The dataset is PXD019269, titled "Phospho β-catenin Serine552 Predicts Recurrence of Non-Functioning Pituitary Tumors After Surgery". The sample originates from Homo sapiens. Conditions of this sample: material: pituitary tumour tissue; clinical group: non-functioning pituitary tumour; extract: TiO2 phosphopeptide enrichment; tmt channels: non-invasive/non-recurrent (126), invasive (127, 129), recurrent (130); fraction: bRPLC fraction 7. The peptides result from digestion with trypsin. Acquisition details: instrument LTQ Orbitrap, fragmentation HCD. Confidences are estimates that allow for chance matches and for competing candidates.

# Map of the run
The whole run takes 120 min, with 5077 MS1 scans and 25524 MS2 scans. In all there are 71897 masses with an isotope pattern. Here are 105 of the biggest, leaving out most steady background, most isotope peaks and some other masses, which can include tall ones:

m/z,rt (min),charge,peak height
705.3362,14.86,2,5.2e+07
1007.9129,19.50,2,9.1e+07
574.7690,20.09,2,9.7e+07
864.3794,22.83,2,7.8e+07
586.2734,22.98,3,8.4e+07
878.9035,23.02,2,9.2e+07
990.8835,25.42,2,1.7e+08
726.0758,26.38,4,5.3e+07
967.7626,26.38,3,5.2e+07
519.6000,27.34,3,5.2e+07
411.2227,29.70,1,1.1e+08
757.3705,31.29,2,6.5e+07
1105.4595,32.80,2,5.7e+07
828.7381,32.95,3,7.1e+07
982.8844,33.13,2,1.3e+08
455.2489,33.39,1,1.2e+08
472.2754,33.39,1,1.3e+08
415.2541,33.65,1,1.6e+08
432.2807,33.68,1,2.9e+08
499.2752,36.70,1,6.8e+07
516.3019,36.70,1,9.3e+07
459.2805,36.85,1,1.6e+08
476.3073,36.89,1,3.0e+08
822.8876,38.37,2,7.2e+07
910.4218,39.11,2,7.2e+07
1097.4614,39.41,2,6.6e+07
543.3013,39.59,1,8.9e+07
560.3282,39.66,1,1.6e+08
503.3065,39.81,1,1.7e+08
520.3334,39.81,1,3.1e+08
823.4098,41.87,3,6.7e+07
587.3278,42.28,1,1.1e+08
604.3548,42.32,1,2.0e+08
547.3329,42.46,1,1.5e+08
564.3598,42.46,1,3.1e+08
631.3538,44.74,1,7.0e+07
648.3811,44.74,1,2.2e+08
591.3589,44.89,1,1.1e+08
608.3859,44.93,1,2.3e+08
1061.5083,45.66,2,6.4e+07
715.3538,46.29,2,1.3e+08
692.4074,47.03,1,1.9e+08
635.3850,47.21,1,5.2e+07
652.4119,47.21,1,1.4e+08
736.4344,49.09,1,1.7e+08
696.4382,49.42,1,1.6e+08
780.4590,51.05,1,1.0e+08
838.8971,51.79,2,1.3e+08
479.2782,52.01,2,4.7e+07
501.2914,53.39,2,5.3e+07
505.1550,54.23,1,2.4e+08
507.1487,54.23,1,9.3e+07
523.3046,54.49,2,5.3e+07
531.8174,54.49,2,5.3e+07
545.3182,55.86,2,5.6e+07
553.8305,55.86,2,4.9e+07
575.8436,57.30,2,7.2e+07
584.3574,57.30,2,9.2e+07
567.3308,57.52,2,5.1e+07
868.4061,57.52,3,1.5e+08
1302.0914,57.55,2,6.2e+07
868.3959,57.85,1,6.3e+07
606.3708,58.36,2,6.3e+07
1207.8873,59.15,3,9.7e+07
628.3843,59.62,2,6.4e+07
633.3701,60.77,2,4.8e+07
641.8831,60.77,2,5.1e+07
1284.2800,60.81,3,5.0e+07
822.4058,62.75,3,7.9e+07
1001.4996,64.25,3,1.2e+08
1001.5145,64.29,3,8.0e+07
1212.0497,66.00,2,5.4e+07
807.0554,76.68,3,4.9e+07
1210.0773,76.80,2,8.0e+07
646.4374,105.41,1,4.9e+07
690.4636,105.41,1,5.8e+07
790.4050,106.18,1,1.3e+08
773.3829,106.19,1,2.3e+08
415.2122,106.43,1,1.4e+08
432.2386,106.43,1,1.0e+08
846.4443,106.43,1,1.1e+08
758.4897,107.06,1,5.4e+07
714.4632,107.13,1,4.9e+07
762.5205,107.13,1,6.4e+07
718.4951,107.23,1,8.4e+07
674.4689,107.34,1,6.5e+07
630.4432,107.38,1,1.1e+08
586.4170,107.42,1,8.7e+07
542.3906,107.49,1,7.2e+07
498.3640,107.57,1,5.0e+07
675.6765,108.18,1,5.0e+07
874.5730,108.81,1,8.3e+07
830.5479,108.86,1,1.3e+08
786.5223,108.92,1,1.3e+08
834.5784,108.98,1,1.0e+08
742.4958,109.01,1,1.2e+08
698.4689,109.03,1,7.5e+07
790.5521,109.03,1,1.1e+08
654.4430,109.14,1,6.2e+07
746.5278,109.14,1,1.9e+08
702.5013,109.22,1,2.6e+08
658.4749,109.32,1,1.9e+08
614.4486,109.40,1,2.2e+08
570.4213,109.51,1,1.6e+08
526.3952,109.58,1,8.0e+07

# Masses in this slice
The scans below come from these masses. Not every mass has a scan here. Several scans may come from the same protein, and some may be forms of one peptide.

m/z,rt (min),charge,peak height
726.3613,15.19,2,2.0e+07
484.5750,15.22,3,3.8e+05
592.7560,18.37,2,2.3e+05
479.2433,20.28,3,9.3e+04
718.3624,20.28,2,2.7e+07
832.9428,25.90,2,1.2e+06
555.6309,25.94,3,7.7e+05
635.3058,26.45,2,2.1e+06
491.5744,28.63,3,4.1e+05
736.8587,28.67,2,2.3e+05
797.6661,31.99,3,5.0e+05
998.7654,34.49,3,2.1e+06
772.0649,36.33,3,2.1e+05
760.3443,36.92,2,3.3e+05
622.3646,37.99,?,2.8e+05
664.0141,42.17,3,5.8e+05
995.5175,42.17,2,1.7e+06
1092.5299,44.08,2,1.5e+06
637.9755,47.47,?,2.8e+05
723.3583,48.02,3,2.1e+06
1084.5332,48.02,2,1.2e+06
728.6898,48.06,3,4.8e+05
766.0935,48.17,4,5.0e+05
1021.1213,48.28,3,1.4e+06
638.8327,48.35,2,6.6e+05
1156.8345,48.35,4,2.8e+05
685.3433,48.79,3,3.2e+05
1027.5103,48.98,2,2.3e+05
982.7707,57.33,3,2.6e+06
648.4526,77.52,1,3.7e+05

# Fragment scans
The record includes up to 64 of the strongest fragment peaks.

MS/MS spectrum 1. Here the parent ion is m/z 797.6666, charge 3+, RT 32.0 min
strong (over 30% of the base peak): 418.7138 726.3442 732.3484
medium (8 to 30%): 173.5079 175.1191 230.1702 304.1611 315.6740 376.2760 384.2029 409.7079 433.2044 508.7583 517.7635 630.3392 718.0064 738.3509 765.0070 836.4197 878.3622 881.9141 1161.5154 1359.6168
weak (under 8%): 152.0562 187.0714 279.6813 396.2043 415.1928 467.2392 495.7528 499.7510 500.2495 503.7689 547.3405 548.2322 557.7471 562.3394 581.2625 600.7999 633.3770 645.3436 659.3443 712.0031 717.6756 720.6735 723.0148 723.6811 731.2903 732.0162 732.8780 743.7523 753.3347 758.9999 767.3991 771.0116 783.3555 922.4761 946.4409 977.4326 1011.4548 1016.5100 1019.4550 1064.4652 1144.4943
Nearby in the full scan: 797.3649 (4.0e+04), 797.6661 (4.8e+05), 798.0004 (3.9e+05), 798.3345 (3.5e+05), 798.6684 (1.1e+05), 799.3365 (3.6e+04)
Peaks accounted for:
- b5-H3PO4^2, 418.7138
- y10-H3PO4, 1161.5154
- b3^2, 315.6740
- y12-H3PO4, 1359.6168
- y7-H3PO4, 878.3622
- y2, 304.1611
- precursor-H3PO4^3, 765.0070
- b3, 630.3392
- y3, 433.2044
- b7-H3PO4^2, 517.7635
- b4^2, 384.2029
- y1, 175.1191
- b5-H3PO4, 836.4197
- intact tag, 230.1702
- b7-H2O^2, 557.7471
- y4, 548.2322
- b10-H3PO4^2, 659.3443
- y6-H3PO4, 731.2903
- b6-H3PO4^2, 467.2392
- y9-H3PO4, 1064.4652
- y8-H3PO4, 977.4326
- y10-H3PO4^2, 581.2625
- b4, 767.3991
- b11-H3PO4^2, 732.8780
- y3-H2O, 415.1928
Proposed sequence: [+229.1629]-ERDHS[+79.9663]PTPSVFNS[+79.9663]DEER
Probability correct: 0.99
From: Pre-mRNA 3'-end-processing factor FIP1 (FIP1L1, Q6UN15)

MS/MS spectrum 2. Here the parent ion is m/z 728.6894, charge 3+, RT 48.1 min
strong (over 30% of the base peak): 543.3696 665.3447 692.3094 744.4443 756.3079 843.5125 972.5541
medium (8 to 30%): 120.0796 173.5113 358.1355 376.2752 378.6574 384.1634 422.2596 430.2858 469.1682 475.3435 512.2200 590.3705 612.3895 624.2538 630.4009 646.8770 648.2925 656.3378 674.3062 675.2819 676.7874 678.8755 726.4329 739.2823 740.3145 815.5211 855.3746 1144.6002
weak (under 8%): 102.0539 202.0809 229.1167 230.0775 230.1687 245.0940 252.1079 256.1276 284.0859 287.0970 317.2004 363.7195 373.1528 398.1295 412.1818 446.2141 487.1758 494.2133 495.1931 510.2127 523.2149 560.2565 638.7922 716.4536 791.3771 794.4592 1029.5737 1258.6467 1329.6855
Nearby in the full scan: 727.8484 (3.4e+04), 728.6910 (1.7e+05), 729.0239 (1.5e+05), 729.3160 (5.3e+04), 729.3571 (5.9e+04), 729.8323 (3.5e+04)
Peaks accounted for:
- b5, 744.4443
- y6, 756.3079
- b6, 843.5125
- b3, 543.3696
- y6-CH4SO, 692.3094
- b7, 972.5541
- b2, 430.2858
- y3, 384.1634
- b4, 630.4009
- b9, 1144.6002
- y6-NH3, 739.2823
- y6^2, 378.6574
- int. GDNA, 358.1355
- b5-H2O, 726.4329
- int. PM[+15.9949]QHN, 624.2538
- b4-H2O, 612.3895
- y4, 512.2200
- a6, 815.5211
- y7, 855.3746
- y2-NH3, 230.0775
- a5, 716.4536
- int. PM[+15.9949]QH, 510.2127
- y4-H2O, 494.2133
- y4-NH3, 495.1931
- b11, 1329.6855
- b1, 317.2004
- intact tag, 230.1687
- b10, 1258.6467
- b8, 1029.5737
- int. VE, 229.1167
- int. HN, 252.1079
- int. PM[+15.9949]Q, 373.1528
- int. PM[+15.9949], 245.0940
- int. GDN, 287.0970
- int. SN, 202.0809
- immonium E, 102.0539
- y7-CH4SO, 791.3771
Proposed sequence: [+229.1629]-SLLSNVEGDNAVPM[+15.9949]QHNN
Probability correct: 0.80
Alternative assignments: [+229.1629]-SLLSNVEGDNAVP[+15.9949]MQHNN 0.20
From: Carbonic anhydrase 1 (CA1, P00915)

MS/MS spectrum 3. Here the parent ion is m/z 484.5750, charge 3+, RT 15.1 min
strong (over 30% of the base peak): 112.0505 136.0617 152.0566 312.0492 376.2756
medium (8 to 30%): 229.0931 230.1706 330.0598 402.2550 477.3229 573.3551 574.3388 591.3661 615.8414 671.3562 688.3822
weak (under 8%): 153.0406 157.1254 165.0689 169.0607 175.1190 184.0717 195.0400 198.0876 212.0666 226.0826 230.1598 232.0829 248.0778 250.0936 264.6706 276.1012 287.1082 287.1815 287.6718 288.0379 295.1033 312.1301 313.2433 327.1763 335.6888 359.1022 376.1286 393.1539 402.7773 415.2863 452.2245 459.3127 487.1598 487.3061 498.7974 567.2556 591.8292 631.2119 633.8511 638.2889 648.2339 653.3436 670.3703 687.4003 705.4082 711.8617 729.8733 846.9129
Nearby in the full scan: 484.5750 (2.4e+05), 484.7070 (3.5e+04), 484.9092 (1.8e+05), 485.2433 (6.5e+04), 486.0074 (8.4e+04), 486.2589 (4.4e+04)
Peaks accounted for:
- y1, 376.2756
- y2, 477.3229
- intact tag, 230.1706
- y3, 591.3661
- y4-NH3, 688.3822
- b2, 229.0931
- y3-NH3, 574.3388
- y3-H2O, 573.3551
- y2-H2O, 459.3127
- b2-NH3, 212.0666
- b3, 376.1286
- y4, 705.4082
- b3-NH3, 359.1022
- y4-H2O, 687.4003
- b6-NH3, 631.2119
- y3-H2O^2, 287.1815
- b3-CH4SO, 312.1301
- y3-NH3^2, 287.6718
- b6, 648.2339
- y2-H2O^2, 230.1598
- b4-NH3, 487.1598
Proposed sequence: NNM[+15.9949]QSGVNNTK[+229.1629]
Probability correct: 0.99
From: NADH dehydrogenase [ubiquinone] iron-sulfur protein 4, mitochondrial (NDUFS4, O43181)

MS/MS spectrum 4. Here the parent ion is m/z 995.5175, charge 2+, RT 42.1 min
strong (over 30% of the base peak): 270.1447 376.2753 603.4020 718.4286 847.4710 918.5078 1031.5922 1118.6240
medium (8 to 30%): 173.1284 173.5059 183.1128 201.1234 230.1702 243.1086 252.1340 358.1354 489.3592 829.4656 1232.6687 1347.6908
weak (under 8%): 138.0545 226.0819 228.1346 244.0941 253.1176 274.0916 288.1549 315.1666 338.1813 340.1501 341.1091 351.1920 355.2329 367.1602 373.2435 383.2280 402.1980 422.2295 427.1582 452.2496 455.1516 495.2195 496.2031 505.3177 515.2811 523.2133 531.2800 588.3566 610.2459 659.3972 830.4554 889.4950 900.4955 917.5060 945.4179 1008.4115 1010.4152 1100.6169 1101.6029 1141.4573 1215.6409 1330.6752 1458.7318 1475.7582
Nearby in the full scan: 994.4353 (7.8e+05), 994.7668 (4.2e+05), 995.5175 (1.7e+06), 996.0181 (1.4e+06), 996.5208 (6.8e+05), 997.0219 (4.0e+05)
Peaks accounted for:
- y6, 918.5078
- y1, 376.2753
- y3, 603.4020
- y5, 847.4710
- y4, 718.4286
- b3-H2O, 270.1447
- y7, 1031.5922
- y8, 1118.6240
- intact tag, 230.1702
- y2, 489.3592
- y9, 1232.6687
- y10, 1347.6908
- int. NQ, 243.1086
- b2, 201.1234
- a2, 173.1284
- b2-H2O, 183.1128
- int. NQD, 358.1354
- y5-H2O, 829.4656
- b3, 288.1549
- b4-H2O, 383.2280
- y11, 1475.7582
- int. LN, 228.1346
- y10-NH3, 1330.6752
- int. SLN, 315.1666
- y9-NH3, 1215.6409
- int. QD, 244.0941
- int. SSLN, 402.1980
- b5, 515.2811
- y11-NH3, 1458.7318
- y6-H2O, 900.4955
- y8-H2O, 1100.6169
- y8-NH3, 1101.6029
Proposed sequence: LSSLNQDNSLAEDNLK[+229.1629]
Probability correct: 0.99
From: Thyroid receptor-interacting protein 11 (TRIP11, Q15643)

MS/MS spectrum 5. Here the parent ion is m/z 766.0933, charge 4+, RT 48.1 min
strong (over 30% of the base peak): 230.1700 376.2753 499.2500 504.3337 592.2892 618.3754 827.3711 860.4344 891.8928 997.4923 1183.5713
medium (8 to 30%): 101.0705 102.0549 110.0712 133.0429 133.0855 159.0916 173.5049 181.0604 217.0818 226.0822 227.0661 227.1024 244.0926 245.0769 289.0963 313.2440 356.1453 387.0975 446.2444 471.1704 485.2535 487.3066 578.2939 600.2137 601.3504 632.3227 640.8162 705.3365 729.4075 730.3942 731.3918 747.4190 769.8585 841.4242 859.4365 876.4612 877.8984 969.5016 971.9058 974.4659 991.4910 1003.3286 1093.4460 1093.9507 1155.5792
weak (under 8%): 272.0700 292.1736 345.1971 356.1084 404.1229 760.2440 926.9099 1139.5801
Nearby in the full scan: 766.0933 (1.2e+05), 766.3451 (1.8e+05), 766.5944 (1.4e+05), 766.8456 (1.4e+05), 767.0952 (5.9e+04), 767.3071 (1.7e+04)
Peaks accounted for:
- y1, 376.2753
- b6, 997.4923
- b5, 860.4344
- y3, 618.3754
- b6^2, 499.2500
- b11^2, 827.3711
- b12^2, 891.8928
- y2, 504.3337
- b7, 1183.5713
- intact tag, 230.1700
- b7^2, 592.2892
- b9^2, 705.3365
- int. PEED, 471.1704
- b4, 731.3918
- y4, 747.4190
- b10^2, 769.8585
- y2-NH3, 487.3066
- immonium C(cam), 133.0429
- int. ED, 245.0769
- immonium H, 110.0712
- immonium E, 102.0549
- y4-NH3, 730.3942
- y3-NH3, 601.3504
- int. PEEDE, 600.2137
- b3, 632.3227
- immonium W, 159.0916
- b15^2 13C, 1093.9507
- int. QD, 244.0926
- b8^2, 640.8162
- a7, 1155.5792
- y5-NH3, 859.4365
- int. PEE, 356.1453
- y5, 876.4612
- int. PE, 227.1024
- y6, 991.4910
- y6-NH3, 974.4659
- int. ED-H2O, 227.0661
- b15^2, 1093.4460
- a6, 969.5016
- immonium Q, 101.0705
- b13^2, 971.9058
- int. ED-CO, 217.0818
- int. C[+57.0215]Q, 289.0963
- y4-H2O, 729.4075
- b2, 446.2444
- int. C[+57.0215]QD, 404.1229
- b1, 345.1971
- int. PEEDEC[+57.0215], 760.2440
Proposed sequence: [+229.1629]-DTWVEHWPEEDEC[+57.0215]QDEENQK[+229.1629]
Probability correct: 0.99
From: Complement C3 (C3, P01024)

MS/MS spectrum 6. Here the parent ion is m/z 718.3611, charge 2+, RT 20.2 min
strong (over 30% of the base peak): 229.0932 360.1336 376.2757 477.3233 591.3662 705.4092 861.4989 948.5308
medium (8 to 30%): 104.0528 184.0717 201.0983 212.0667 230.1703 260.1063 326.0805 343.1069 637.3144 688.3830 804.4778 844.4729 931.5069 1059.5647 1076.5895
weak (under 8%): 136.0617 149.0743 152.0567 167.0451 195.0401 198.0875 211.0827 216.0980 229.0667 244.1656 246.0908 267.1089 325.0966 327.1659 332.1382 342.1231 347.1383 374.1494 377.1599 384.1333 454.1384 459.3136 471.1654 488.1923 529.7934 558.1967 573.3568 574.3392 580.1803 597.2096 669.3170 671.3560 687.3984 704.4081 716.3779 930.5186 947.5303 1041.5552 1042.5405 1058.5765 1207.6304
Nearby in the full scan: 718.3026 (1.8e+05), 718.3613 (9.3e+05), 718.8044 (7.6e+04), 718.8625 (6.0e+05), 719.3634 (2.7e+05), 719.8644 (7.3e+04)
Against scan 3, this peptide measures about 16.00 Da lighter. Recurring here: that scan's b2, y1, y2, y3 and y4. Moved by the same mass: scan 3's b3 to 360.1336.
Peaks accounted for:
- b2, 229.0932
- y4, 705.4092
- y7, 948.5308
- y6, 861.4989
- b3, 360.1336
- y1, 376.2757
- y3, 591.3662
- y2, 477.3233
- b2-NH3, 212.0667
- y8, 1076.5895
- b3-NH3, 343.1069
- intact tag, 230.1703
- y4-NH3, 688.3830
- y8-NH3, 1059.5647
- y5, 804.4778
- y7-NH3, 931.5069
- immonium M, 104.0528
- int. MQ, 260.1063
- y6-NH3, 844.4729
- a2, 201.0983
- b4-NH3, 471.1654
- y3-NH3, 574.3392
- y8-H2O, 1058.5765
- y8-H2O^2, 529.7934
- int. QS, 216.0980
- y9, 1207.6304
- y7-H2O, 930.5186
- b3-H2O, 342.1231
- int. MQS, 347.1383
- y4-H2O, 687.3984
- y2-H2O, 459.3136
- b5-NH3, 558.1967
- int. NM, 246.0908
- a3, 332.1382
- b4, 488.1923
- y3-H2O, 573.3568
- int. QS-H2O, 198.0875
- int. NMQ, 374.1494
- b2-H2O, 211.0827
Proposed sequence: NNMQSGVNNTK[+229.1629]
Probability correct: 0.99
From: NADH dehydrogenase [ubiquinone] iron-sulfur protein 4, mitochondrial (NDUFS4, O43181)

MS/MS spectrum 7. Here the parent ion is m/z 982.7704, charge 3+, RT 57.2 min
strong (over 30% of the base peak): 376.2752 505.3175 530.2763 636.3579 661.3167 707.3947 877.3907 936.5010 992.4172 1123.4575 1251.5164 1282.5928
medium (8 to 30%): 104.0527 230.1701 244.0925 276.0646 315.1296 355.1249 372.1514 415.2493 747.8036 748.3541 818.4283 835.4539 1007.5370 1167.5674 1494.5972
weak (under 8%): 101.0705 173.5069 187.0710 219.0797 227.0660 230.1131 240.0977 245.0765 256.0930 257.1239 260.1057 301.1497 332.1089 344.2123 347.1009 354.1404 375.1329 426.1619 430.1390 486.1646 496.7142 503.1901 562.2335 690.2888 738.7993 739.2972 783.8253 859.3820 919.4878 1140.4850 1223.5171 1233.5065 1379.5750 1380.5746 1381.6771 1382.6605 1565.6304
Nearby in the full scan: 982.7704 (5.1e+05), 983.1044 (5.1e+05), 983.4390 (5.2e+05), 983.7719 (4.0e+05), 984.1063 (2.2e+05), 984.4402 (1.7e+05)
Peaks accounted for:
- b7, 992.4172
- y4, 707.3947
- y3, 636.3579
- y1, 376.2752
- b8, 1123.4575
- y2, 505.3175
- b3, 530.2763
- y6, 936.5010
- y9, 1282.5928
- b4, 661.3167
- b6, 877.3907
- b9, 1251.5164
- y5, 835.4539
- b5, 748.3541
- intact tag, 230.1701
- y7, 1007.5370
- y8, 1167.5674
- immonium M, 104.0527
- int. QD, 244.0925
- int. QDA, 315.1296
- y5-NH3, 818.4283
- int. QQD, 372.1514
- b11, 1494.5972
- b2, 415.2493
- int. DC[+57.0215], 276.0646
- int. QQ, 257.1239
- a9, 1223.5171
- int. SED, 332.1089
- b1, 344.2123
- int. DC[+57.0215]A, 347.1009
- b10 13C, 1380.5746
- immonium Q, 101.0705
- int. ED, 245.0765
- int. DMQ, 375.1329
- int. MQ, 260.1057
- b12, 1565.6304
- b10, 1379.5750
- int. ATQ, 301.1497
- b9-H2O, 1233.5065
- int. MS, 219.0797
- int. TQ, 230.1131
- int. ED-H2O, 227.0660
- b6-H2O, 859.3820
- int. AD, 187.0710
- int. DMQQ, 503.1901
Proposed sequence: [+229.1629]-NADMSEDMQQDAVDC[+57.0215]ATQAMEK[+229.1629]
Probability correct: 0.99
From: Dynein light chain 2, cytoplasmic (DYNLL2, Q96FJ2)

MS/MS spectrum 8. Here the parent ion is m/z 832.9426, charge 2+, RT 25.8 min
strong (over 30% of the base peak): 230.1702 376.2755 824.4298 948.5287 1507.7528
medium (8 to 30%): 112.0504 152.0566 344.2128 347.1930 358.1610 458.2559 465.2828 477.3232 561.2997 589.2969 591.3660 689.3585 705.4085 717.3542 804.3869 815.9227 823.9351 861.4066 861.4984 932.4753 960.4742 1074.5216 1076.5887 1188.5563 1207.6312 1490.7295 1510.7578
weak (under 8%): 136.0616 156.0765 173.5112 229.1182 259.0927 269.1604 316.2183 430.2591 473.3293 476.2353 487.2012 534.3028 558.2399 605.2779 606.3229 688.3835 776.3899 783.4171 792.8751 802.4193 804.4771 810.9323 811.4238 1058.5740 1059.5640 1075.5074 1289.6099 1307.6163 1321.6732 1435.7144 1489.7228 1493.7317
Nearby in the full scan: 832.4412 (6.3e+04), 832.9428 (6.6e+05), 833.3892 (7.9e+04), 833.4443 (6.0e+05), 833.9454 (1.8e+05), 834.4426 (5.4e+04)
Relative to scan 6, this peptide measures about 229.16 Da heavier. Shared peaks include that scan's y2, y3, y4, y5, y6, y7, y8 and y9. Shifted by that mass: scan 6's b2 to 458.2559, b3 to 589.2969, b4 to 717.3542.
Peaks accounted for:
- precursor-NH3^2, 824.4298
- intact tag, 230.1702
- y7, 948.5287
- y1, 376.2755
- b4, 717.3542
- y4, 705.4085
- b2, 458.2559
- b3, 589.2969
- precursor-H2O^2, 823.9351
- b1, 344.2128
- b7, 960.4742
- y2, 477.3232
- b6, 861.4066
- a3, 561.2997
- b5, 804.3869
- y3, 591.3660
- y6, 861.4984
- y8, 1076.5887
- b9, 1188.5563
- b8, 1074.5216
- y9, 1207.6312
- a4, 689.3585
- a7, 932.4753
- a2, 430.2591
- y10, 1321.6732
- y8-NH3, 1059.5640
- a1, 316.2183
- a5, 776.3899
- b10, 1289.6099
- y5, 804.4771
- y4-NH3, 688.3835
- y8-H2O, 1058.5740
Proposed sequence: [+229.1629]-NNMQSGVNNTK[+229.1629]
Probability correct: 0.99
From: NADH dehydrogenase [ubiquinone] iron-sulfur protein 4, mitochondrial (NDUFS4, O43181)

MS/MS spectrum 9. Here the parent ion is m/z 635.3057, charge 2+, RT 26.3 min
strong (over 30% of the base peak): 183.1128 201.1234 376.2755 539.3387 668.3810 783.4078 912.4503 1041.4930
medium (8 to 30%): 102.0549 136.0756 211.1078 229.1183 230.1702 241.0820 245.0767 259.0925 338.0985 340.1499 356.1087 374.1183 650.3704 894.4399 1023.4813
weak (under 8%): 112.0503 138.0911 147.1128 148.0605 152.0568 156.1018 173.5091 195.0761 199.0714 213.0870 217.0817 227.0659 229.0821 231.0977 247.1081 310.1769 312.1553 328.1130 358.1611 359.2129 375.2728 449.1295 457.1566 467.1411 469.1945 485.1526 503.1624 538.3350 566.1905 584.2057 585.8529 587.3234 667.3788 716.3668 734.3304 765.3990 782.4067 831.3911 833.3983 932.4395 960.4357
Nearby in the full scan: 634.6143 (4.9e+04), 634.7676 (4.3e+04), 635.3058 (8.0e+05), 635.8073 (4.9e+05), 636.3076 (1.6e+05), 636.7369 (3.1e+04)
Peaks accounted for:
- y2, 539.3387
- y1, 376.2755
- a2, 201.1234
- y4, 783.4078
- y3, 668.3810
- y5, 912.4503
- y6, 1041.4930
- int. EE-H2O, 241.0820
- a1, 102.0549
- int. EED-H2O, 356.1087
- intact tag, 230.1702
- b2-H2O, 211.1078
- b2, 229.1183
- int. ED, 245.0767
- int. EE, 259.0925
- immonium Y, 136.0756
- y3-H2O, 650.3704
- y5-H2O, 894.4399
- b3-H2O, 340.1499
- int. EED, 374.1183
- y6-H2O, 1023.4813
- int. EE-CO, 231.0977
- b3, 358.1611
- int. ED-H2O, 227.0659
- y4-H2O, 765.3990
- int. ED-CO, 217.0817
- b4-H2O, 469.1945
- int. EEDE, 503.1624
Proposed sequence: EVEEDEYK[+229.1629]
Probability correct: 0.99
From: Endoplasmin (HSP90B1, P14625)

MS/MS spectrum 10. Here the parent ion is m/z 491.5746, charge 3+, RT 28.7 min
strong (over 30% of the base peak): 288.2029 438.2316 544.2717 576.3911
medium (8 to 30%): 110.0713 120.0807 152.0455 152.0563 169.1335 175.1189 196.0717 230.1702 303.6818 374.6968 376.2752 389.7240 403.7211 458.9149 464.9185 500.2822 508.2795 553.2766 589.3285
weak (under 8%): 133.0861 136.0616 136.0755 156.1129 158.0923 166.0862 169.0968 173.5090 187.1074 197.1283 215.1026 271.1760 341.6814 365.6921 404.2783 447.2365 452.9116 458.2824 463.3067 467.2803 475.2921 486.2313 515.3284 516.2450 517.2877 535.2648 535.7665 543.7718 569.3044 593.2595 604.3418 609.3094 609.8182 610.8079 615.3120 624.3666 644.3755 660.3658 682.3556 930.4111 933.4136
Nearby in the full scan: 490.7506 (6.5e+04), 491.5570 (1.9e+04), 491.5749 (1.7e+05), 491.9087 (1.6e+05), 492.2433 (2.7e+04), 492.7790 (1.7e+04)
Peaks accounted for:
- y2, 288.2029
- b8-H3PO4^2, 544.2717
- b6-H3PO4^2, 438.2316
- y1, 175.1189
- precursor-H3PO4^3, 458.9149
- b5^2, 403.7211
- intact tag, 230.1702
- y4, 500.2822
- b3^2, 303.6818
- b3-NH3, 589.3285
- y2-NH3, 271.1760
- y1-NH3, 158.0923
- b8^2, 593.2595
- b4-NH3, 660.3658
- y5-H3PO4, 569.3044
- immonium Y, 136.0755
Proposed sequence: [+229.1629]-YGRAES[+79.9663]PDLR
Probability correct: 0.99
From: Pre-mRNA 3'-end-processing factor FIP1 (FIP1L1, Q6UN15)

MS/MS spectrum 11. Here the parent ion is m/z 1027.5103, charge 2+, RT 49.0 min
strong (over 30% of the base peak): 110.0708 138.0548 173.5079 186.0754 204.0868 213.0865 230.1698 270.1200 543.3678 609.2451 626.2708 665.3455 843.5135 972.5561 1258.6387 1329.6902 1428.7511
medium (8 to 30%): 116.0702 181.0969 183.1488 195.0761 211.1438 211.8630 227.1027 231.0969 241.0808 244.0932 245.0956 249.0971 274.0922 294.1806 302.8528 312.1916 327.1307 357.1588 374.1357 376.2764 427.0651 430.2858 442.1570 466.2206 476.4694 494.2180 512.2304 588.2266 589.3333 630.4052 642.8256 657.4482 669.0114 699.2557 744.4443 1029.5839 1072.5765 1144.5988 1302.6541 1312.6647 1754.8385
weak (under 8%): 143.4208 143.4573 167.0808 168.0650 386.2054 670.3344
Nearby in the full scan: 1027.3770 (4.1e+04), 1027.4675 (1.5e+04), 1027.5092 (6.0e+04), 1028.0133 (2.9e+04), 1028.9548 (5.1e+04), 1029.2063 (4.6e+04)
Peaks accounted for:
- y5, 626.2708
- y2, 270.1200
- b11, 1329.6902
- intact tag, 230.1698
- b6, 843.5135
- b12, 1428.7511
- b7, 972.5561
- y5-NH3, 609.2451
- immonium H, 110.0708
- b10, 1258.6387
- b3, 543.3678
- int. PMQ, 357.1588
- b5, 744.4443
- int. PMQH, 494.2180
- b2, 430.2858
- b9, 1144.5988
- b4, 630.4052
- b8, 1029.5839
- b11-NH3, 1312.6647
Proposed sequence: [+229.1629]-SLLSNVEGDNAVPMQHN
Probability correct: 0.99
From: Carbonic anhydrase 1 (CA1, P00915)

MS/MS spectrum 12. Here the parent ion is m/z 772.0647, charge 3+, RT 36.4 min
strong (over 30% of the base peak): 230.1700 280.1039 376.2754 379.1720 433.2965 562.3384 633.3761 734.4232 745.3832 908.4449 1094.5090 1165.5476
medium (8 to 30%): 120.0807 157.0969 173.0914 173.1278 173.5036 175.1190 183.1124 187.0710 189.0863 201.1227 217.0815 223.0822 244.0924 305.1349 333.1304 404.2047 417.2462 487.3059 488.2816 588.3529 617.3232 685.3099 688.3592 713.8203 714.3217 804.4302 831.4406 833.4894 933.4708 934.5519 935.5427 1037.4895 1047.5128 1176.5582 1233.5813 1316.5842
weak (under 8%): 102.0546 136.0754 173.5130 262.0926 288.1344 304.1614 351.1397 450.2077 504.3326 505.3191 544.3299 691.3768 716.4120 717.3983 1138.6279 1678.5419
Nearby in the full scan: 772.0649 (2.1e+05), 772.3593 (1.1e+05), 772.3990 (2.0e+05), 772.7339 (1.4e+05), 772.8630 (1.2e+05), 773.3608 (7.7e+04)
Peaks accounted for:
- y5, 734.4232
- y2, 433.2965
- y3, 562.3384
- y4, 633.3761
- intact tag, 230.1700
- y1, 376.2754
- y6, 833.4894
- immonium F, 120.0807
- b2, 217.0815
- b5, 804.4302
- b9, 1233.5813
- b6, 933.4708
- b8, 1176.5582
- a2, 189.0863
- int. ETK[+229.1629], 588.3529
- y6^2, 417.2462
- b7, 1047.5128
- immonium E, 102.0546
- y5-H2O, 716.4120
- y9, 1138.6279
- y5-NH3, 717.3983
- y3-H2O, 544.3299
Proposed sequence: SEETK[+229.1629]ENEGFTVTAEGK[+229.1629]
Probability correct: 0.99
From: Complement C3 (C3, P01024)

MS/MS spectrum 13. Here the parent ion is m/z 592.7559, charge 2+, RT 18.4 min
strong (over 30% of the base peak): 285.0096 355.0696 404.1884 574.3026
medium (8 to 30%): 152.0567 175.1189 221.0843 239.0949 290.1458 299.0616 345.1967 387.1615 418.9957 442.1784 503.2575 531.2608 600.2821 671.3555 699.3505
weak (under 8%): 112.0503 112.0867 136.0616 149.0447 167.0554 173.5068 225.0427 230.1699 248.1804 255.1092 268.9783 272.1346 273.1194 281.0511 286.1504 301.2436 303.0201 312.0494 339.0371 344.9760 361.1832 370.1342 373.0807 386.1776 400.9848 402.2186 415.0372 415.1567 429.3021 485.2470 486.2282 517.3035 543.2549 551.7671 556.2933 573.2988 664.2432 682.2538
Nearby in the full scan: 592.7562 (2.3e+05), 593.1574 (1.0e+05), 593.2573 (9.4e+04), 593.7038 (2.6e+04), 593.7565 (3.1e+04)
Peaks accounted for: no assignments
Proposed sequence: unknown

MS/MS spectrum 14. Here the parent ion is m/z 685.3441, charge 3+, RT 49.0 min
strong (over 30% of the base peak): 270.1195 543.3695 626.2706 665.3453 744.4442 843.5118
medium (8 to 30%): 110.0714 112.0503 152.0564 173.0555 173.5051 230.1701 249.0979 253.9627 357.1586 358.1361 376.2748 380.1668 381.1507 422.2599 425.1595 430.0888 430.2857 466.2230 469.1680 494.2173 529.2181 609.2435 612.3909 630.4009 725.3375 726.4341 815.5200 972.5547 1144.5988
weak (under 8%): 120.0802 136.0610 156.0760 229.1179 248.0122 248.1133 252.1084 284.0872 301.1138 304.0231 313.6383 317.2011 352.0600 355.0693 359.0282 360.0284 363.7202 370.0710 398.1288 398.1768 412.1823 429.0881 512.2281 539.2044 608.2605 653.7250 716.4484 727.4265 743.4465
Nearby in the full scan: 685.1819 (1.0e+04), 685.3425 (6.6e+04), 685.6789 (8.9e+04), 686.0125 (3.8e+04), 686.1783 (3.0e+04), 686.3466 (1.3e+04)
The same neutral mass as scan 11, in a different charge state and at about the same time. Recurring here: that scan's b3, b4, b5, b6, b7, b9, y2 and y5.
Peaks accounted for:
- y5, 626.2706
- b5, 744.4442
- y2, 270.1195
- b6, 843.5118
- b3, 543.3695
- b2, 430.2857
- b7, 972.5547
- b4, 630.4009
- int. PMQ, 357.1586
- y5-NH3, 609.2435
- y3-NH3, 381.1507
- y6, 725.3375
- b5-H2O, 726.4341
- int. PMQH, 494.2173
- b4-H2O, 612.3909
- b9, 1144.5988
- immonium H, 110.0714
- y4, 529.2181
- int. GD, 173.0555
- int. GDNA, 358.1361
- intact tag, 230.1701
- y3-H2O, 380.1668
- a6, 815.5200
- b1, 317.2011
- a5, 716.4484
- y3, 398.1768
- y5^2, 313.6383
- y2-H2O, 252.1084
- int. DNA, 301.1138
- int. VE, 229.1179
Proposed sequence: [+229.1629]-SLLSNVEGDNAVPMQHN
Probability correct: 0.99
From: Carbonic anhydrase 1 (CA1, P00915)

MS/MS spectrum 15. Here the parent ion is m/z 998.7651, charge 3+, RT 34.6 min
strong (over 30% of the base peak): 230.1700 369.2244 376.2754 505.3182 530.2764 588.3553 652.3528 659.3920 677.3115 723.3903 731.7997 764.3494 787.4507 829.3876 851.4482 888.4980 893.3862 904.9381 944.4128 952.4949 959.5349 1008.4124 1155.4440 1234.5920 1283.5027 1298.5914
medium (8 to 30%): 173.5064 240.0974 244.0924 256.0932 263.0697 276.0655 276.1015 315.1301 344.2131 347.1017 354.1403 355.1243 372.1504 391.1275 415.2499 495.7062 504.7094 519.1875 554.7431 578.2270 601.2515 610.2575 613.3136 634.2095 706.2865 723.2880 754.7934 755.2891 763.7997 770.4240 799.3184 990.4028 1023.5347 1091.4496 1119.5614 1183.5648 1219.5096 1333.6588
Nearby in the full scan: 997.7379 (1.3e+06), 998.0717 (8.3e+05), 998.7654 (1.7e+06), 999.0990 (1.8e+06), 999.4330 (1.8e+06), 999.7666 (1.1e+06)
Against scan 7, this peptide measures about 47.98 Da heavier. Shared peaks include that scan's b1, b2, b3, y1 and y2.
Peaks accounted for:
- y4-CH4SO, 659.3920
- y4, 723.3903
- y1, 376.2754
- y2, 505.3182
- y3-CH4SO, 588.3553
- b3, 530.2764
- y3, 652.3528
- y6-CH4SO, 888.4980
- y9-CH4SO, 1234.5920
- y6, 952.4949
- y9, 1298.5914
- b8, 1155.4440
- y5, 851.4482
- y5-CH4SO, 787.4507
- intact tag, 230.1700
- b9, 1283.5027
- y7-CH4SO, 959.5349
- y7, 1023.5347
- y8-CH4SO, 1119.5614
- b2, 415.2499
- int. QQD, 372.1504
- y8, 1183.5648
- y10-CH4SO, 1333.6588
- b1, 344.2131
- int. QDA, 315.1301
- int. DC[+57.0215]A, 347.1017
Proposed sequence: [+229.1629]-NADM[+31.9898]SEDMQQDAVDC[+57.0215]ATQAM[+15.9949]EK[+229.1629]
Probability correct: 0.75
Alternative assignments: [+229.1629]-NADMSEDM[+31.9898]QQDAVDC[+57.0215]ATQAM[+15.9949]EK[+229.1629] 0.10
From: Dynein light chain 2, cytoplasmic (DYNLL2, Q96FJ2)

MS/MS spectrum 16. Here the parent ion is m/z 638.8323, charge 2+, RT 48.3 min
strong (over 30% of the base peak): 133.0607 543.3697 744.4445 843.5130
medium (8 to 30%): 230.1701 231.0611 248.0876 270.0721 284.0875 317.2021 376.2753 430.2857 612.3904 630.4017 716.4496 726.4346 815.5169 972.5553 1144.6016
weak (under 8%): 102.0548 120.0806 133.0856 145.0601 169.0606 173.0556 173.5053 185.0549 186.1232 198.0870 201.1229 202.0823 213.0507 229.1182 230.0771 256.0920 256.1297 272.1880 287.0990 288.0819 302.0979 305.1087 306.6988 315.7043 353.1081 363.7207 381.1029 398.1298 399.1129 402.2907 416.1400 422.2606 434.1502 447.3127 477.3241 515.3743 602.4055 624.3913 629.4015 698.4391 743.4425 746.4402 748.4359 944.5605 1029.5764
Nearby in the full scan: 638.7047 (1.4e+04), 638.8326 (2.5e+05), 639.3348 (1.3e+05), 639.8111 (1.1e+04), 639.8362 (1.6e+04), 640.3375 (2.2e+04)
Relative to scan 11, the neutral mass is about 777.36 Da lighter. Recurring here: that scan's b2, b3, b4, b5, b6, b7, b8 and b9.
Peaks accounted for:
- b5, 744.4445
- y1, 133.0607
- b3, 543.3697
- b6, 843.5130
- b2, 430.2857
- b4, 630.4017
- b7, 972.5553
- b5-H2O, 726.4346
- a6, 815.5169
- a5, 716.4496
- y2, 248.0876
- int. EGD-H2O, 284.0875
- b4-H2O, 612.3904
- y2-NH3, 231.0611
- b1, 317.2021
- b9, 1144.6016
- intact tag, 230.1701
- y3-H2O, 287.0990
- y2-H2O, 230.0771
- int. GD, 173.0556
- a2, 402.2907
- int. SN, 202.0823
- a7, 944.5605
- b8, 1029.5764
- a3, 515.3743
- y3, 305.1087
- int. VE, 229.1182
- y4, 434.1502
- int. EGD, 302.0979
- immonium E, 102.0548
- y4-H2O, 416.1400
- int. LS, 201.1229
- a4, 602.4055
- int. GD-CO, 145.0601
- y3-NH3, 288.0819
Proposed sequence: [+229.1629]-SLLSNVEGDN
Probability correct: 0.99
From: Carbonic anhydrase 1 (CA1, P00915)

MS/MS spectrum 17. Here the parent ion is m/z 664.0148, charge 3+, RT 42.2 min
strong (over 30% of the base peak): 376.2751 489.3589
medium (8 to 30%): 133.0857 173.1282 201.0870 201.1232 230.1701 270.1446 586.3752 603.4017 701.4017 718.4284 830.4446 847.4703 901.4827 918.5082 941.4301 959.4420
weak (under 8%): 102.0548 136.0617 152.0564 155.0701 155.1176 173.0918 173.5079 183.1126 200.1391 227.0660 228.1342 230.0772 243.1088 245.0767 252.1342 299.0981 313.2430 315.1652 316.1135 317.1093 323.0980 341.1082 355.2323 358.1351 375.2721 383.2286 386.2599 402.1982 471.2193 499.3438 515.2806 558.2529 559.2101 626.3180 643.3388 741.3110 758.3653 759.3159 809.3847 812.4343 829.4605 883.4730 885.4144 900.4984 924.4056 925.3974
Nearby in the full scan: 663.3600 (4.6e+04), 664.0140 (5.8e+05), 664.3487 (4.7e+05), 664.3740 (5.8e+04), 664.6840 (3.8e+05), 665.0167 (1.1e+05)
Same neutral mass as scan 4, in a different charge state and at about the same time. The peaks in common include that scan's b2, b5, y1, y2, y3, y4, y5 and y6.
Peaks accounted for:
- y1, 376.2751
- y2, 489.3589
- y3, 603.4017
- y4, 718.4284
- intact tag, 230.1701
- y5, 847.4703
- y6, 918.5082
- b3-H2O, 270.1446
- y5-NH3, 830.4446
- y4-NH3, 701.4017
- y6-NH3, 901.4827
- a2, 173.1282
- int. AE, 201.0870
- b2, 201.1232
- y3-NH3, 586.3752
- b9, 959.4420
- b9-H2O, 941.4301
- int. AE-CO, 173.0918
- int. LNQD, 471.2193
- int. DN, 230.0772
- y5-H2O, 829.4605
- int. ED-H2O, 227.0660
- int. NQD, 358.1351
- immonium E, 102.0548
- b2-H2O, 183.1126
- int. AED, 316.1135
- int. NQ, 243.1088
- b7, 758.3653
- int. SSLN, 402.1982
- b5, 515.2806
- y6-H2O, 900.4984
- int. LN-CO, 200.1391
- int. ED, 245.0767
- int. LN, 228.1342
- int. SLN, 315.1652
- b6, 643.3388
- int. DNS-H2O, 299.0981
- b4-H2O, 383.2286
- b6-NH3, 626.3180
- int. DNS, 317.1093
Proposed sequence: LSSLNQDNSLAEDNLK[+229.1629]
Probability correct: 0.99
From: Thyroid receptor-interacting protein 11 (TRIP11, Q15643)

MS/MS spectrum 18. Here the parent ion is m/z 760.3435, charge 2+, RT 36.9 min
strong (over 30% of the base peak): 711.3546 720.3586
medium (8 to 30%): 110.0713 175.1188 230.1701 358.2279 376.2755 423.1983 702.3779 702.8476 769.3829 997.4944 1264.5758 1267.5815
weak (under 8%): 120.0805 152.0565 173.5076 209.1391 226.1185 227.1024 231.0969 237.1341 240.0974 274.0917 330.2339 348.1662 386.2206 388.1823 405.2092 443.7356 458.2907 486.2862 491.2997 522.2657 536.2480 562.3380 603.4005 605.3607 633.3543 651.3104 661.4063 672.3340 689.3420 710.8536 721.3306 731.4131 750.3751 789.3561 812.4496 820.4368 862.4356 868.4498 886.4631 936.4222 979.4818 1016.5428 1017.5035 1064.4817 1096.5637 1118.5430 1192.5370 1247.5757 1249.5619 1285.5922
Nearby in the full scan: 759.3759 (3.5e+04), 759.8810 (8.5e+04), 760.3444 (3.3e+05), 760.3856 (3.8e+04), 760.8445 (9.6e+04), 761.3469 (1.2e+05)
Peaks accounted for:
- precursor-H3PO4^2, 711.3546
- b4-H3PO4, 702.3779
- y1, 175.1188
- intact tag, 230.1701
- b1, 358.2279
- b2, 486.2862
- a1, 330.2339
- y9-H3PO4, 1064.4817
- y7-H3PO4, 789.3561
- y3, 405.2092
- y8-H3PO4, 936.4222
- y3-NH3, 388.1823
- immonium F, 120.0805
- b3, 633.3543
- b8-H3PO4, 1118.5430
- y4, 536.2480
- b6-H3PO4, 886.4631
- int. TE, 231.0969
- a3, 605.3607
- b7-H3PO4, 1017.5035
- a2, 458.2907
Proposed sequence: [+229.1629]-QQFS[+79.9663]PSMTER
Probability correct: 0.95
From: E3 ubiquitin-protein ligase DTX3L (DTX3L, Q8TDB6)

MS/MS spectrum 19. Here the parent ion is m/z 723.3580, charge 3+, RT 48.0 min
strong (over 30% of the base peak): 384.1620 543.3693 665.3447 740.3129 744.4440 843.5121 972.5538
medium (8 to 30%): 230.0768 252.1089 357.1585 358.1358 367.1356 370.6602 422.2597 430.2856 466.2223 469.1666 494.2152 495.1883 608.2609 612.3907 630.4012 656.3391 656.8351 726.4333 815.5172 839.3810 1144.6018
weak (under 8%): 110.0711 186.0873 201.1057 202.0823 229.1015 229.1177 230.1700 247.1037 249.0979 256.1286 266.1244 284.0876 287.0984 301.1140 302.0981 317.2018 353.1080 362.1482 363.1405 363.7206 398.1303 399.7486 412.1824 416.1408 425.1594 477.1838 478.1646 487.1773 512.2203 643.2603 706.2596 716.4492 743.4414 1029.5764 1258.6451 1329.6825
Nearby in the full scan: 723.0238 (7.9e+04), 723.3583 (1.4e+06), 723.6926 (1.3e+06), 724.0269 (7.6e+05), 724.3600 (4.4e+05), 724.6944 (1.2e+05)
Relative to scan 14, the neutral mass is about 114.04 Da heavier. Recurring here: scan 14's b1, b2, b3, b4, b5, b6, b7 and b9. Shifted by that mass, divided by the ion's charge: scan 14's y2 to 384.1620 (y3 here), y3 to 512.2203 (y4 here), y4 to 643.2603 (y5 here), y5 to 740.3129 (y6 here), y5^2 to 370.6602 (y6^2 here).
Peaks accounted for:
- b5, 744.4440
- y6, 740.3129
- b6, 843.5121
- b3, 543.3693
- y3, 384.1620
- b7, 972.5538
- b2, 430.2856
- b4, 630.4012
- int. PMQH, 494.2152
- int. PMQ, 357.1585
- b9, 1144.6018
- int. PMQHN, 608.2609
- int. GDNA, 358.1358
- b5-H2O, 726.4333
- int. HN, 252.1089
- b4-H2O, 612.3907
- y6^2, 370.6602
- y7, 839.3810
- a6, 815.5172
- y4-NH3, 495.1883
- y2-NH3, 230.0768
- y3-NH3, 367.1356
- y4, 512.2203
- a5, 716.4492
- y2, 247.1037
- b11, 1329.6825
- y5, 643.2603
- b10, 1258.6451
- immonium H, 110.0711
- int. EGD-H2O, 284.0876
- int. GDN, 287.0984
- b1, 317.2018
- b8, 1029.5764
- int. EGDN, 416.1408
- int. QH, 266.1244
- intact tag, 230.1700
- int. NA, 186.0873
- int. SN, 202.0823
- int. DNA, 301.1140
- int. PM, 229.1015
- y6-NH3^2, 362.1482
- int. VE, 229.1177
- int. EGD, 302.0981
- int. PM-CO, 201.1057
Proposed sequence: [+229.1629]-SLLSNVEGDNAVPMQHNN
Probability correct: 0.99
From: Carbonic anhydrase 1 (CA1, P00915)

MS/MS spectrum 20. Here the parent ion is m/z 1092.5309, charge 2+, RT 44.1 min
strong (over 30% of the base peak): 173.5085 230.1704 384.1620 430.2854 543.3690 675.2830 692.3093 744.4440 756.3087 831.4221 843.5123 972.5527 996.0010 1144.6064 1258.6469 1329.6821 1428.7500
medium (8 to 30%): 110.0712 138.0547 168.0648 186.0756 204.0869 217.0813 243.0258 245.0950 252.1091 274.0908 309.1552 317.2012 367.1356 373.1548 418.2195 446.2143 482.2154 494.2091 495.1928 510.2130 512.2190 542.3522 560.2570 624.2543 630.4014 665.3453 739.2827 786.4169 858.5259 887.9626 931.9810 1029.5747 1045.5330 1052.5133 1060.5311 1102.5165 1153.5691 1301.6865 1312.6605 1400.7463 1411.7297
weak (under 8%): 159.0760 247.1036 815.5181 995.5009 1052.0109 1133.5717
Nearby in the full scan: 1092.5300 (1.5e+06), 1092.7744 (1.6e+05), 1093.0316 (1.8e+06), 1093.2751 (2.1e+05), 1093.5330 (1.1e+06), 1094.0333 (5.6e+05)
Relative to scan 19, the neutral mass is about 16.00 Da heavier. Shared peaks include that scan's b7, b8, b9, b10, b11, y2, y3 and y4. Moved by the same mass: that scan's y6 to 756.3087.
Peaks accounted for:
- y6-CH4SO, 692.3093
- y6, 756.3087
- b12, 1428.7500
- b11, 1329.6821
- y3, 384.1620
- b5, 744.4440
- b6, 843.5123
- b7, 972.5527
- b9, 1144.6064
- intact tag, 230.1704
- b3, 543.3690
- b10, 1258.6469
- b2, 430.2854
- y6-NH3, 739.2827
- b4, 630.4014
- int. PM[+15.9949]QH, 510.2130
- b1, 317.2012
- y4-NH3, 495.1928
- int. PM[+15.9949]Q, 373.1548
- immonium H, 110.0712
- precursor-CH4SO^2, 1060.5311
- int. HN, 252.1091
- a11, 1301.6865
- int. PM[+15.9949], 245.0950
- y3-NH3, 367.1356
- y4, 512.2190
- a12, 1400.7463
- y4-H2O, 494.2091
- b11-NH3, 1312.6605
- b12-NH3, 1411.7297
- int. PM[+15.9949]QHN, 624.2543
- b8, 1029.5747
- a6, 815.5181
- y2, 247.1036
Proposed sequence: [+229.1629]-SLLSNVEGDNAVPM[+15.9949]QHNN
Probability correct: 0.60
Alternative assignments: [+229.1629]-SLLSNVEGDNAVP[+15.9949]MQHNN 0.40
From: Carbonic anhydrase 1 (CA1, P00915)

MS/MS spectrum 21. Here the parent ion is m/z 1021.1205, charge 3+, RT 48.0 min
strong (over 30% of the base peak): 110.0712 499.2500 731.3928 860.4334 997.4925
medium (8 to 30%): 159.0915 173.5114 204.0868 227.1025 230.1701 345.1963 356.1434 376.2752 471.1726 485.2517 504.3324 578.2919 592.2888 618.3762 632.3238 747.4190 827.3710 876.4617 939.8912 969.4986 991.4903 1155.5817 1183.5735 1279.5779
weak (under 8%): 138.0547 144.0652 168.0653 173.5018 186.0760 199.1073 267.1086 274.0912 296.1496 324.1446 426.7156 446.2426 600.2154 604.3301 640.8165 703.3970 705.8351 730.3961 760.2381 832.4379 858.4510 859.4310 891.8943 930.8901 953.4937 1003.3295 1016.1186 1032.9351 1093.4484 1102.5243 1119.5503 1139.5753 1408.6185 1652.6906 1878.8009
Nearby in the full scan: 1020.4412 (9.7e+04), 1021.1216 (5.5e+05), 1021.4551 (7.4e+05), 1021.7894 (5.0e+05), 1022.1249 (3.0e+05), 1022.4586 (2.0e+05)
Same neutral mass as scan 5, at another charge and at about the same time. Recurring here: that scan's b12^2, b15^2, y1, y2, y3, y4, y5 and y6.
Peaks accounted for:
- b5, 860.4334
- b6, 997.4925
- b6^2, 499.2500
- immonium H, 110.0712
- b4, 731.3928
- immonium W, 159.0915
- y1, 376.2752
- b3, 632.3238
- y3, 618.3762
- b7^2, 592.2888
- y5, 876.4617
- intact tag, 230.1701
- y6, 991.4903
- a6, 969.4986
- b7, 1183.5735
- y4, 747.4190
- y2, 504.3324
- int. PEED, 471.1726
- b1, 345.1963
- a7, 1155.5817
- y8, 1279.5779
- y13^2, 939.8912
- b11^2, 827.3710
- int. PEE, 356.1434
- int. PE, 227.1025
- y5-NH3, 859.4310
- y7, 1119.5503
- a5, 832.4379
- b15^2, 1093.4484
- int. PEEDE, 600.2154
- b8^2, 640.8165
- b12^2, 891.8943
- b2, 446.2426
- int. EH, 267.1086
- y9, 1408.6185
- a4, 703.3970
- y5-H2O, 858.4510
- y7-NH3, 1102.5243
- y4-NH3, 730.3961
- a3, 604.3301
- int. HW, 324.1446
- int. HW-CO, 296.1496
- y14^2, 1032.9351
- y13-H2O^2, 930.8901
- int. PE-CO, 199.1073
- y11, 1652.6906
Proposed sequence: [+229.1629]-DTWVEHWPEEDEC[+57.0215]QDEENQK[+229.1629]
Probability correct: 0.99
From: Complement C3 (C3, P01024)

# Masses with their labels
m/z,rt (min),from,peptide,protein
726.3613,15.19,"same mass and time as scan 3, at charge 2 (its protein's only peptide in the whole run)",NNM[+15.9949]QSGVNNTK[+229.1629],NDUFS4 (rests on one peptide)
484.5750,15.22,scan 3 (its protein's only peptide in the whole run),NNM[+15.9949]QSGVNNTK[+229.1629],NDUFS4 (rests on one peptide)
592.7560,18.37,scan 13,not assigned,-
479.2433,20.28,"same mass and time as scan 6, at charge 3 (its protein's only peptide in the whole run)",NNMQSGVNNTK[+229.1629],NDUFS4 (rests on one peptide)
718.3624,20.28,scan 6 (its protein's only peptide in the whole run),NNMQSGVNNTK[+229.1629],NDUFS4 (rests on one peptide)
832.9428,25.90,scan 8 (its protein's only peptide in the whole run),[+229.1629]-NNMQSGVNNTK[+229.1629],NDUFS4 (rests on one peptide)
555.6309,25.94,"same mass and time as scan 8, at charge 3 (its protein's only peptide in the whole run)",[+229.1629]-NNMQSGVNNTK[+229.1629],NDUFS4 (rests on one peptide)
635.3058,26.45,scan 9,EVEEDEYK[+229.1629],HSP90B1
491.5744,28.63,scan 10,[+229.1629]-YGRAES[+79.9663]PDLR,FIP1L1
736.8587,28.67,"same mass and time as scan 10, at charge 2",[+229.1629]-YGRAES[+79.9663]PDLR,FIP1L1
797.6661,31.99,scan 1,[+229.1629]-ERDHS[+79.9663]PTPSVFNS[+79.9663]DEER,FIP1L1
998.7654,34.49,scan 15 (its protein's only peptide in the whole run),[+229.1629]-NADM[+31.9898]SEDMQQDAVDC[+57.0215]ATQAM[+15.9949]EK[+229.1629] (site uncertain),DYNLL2 (rests on one peptide)
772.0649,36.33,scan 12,SEETK[+229.1629]ENEGFTVTAEGK[+229.1629],C3
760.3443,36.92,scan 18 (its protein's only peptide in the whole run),[+229.1629]-QQFS[+79.9663]PSMTER,DTX3L (rests on one peptide)
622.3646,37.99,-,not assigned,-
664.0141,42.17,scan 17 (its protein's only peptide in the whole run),LSSLNQDNSLAEDNLK[+229.1629],TRIP11 (rests on one peptide)
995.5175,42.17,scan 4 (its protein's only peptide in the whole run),LSSLNQDNSLAEDNLK[+229.1629],TRIP11 (rests on one peptide)
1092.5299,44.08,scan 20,[+229.1629]-SLLSNVEGDNAVPM[+15.9949]QHNN (site uncertain),CA1
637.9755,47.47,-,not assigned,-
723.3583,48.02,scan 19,[+229.1629]-SLLSNVEGDNAVPMQHNN,CA1
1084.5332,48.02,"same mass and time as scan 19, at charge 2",[+229.1629]-SLLSNVEGDNAVPMQHNN,CA1
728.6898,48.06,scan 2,[+229.1629]-SLLSNVEGDNAVPM[+15.9949]QHNN (site uncertain),CA1
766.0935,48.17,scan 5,[+229.1629]-DTWVEHWPEEDEC[+57.0215]QDEENQK[+229.1629],C3
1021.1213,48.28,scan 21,[+229.1629]-DTWVEHWPEEDEC[+57.0215]QDEENQK[+229.1629],C3
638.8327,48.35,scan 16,[+229.1629]-SLLSNVEGDN,CA1
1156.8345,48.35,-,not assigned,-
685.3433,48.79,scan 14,[+229.1629]-SLLSNVEGDNAVPMQHN,CA1
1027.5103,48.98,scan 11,[+229.1629]-SLLSNVEGDNAVPMQHN,CA1
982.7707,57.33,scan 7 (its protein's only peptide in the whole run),[+229.1629]-NADMSEDMQQDAVDC[+57.0215]ATQAMEK[+229.1629],DYNLL2 (rests on one peptide)
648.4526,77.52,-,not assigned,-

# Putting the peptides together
- Scans 1 and 10: 2 peptides of Pre-mRNA 3'-end-processing factor FIP1 (FIP1L1, Q6UN15). These scans cover residues 299-308 and 488-504 of its 594 residues.
- Scans 2, 11, 14, 16, 19 and 20: 3 peptides of Carbonic anhydrase 1 (CA1, P00915). These scans cover residues 229-246 of its 261 residues.
- Scans 5, 12 and 21: 2 peptides of Complement C3 (C3, P01024). These scans cover residues 1321-1337 and 1625-1644 of its 1663 residues.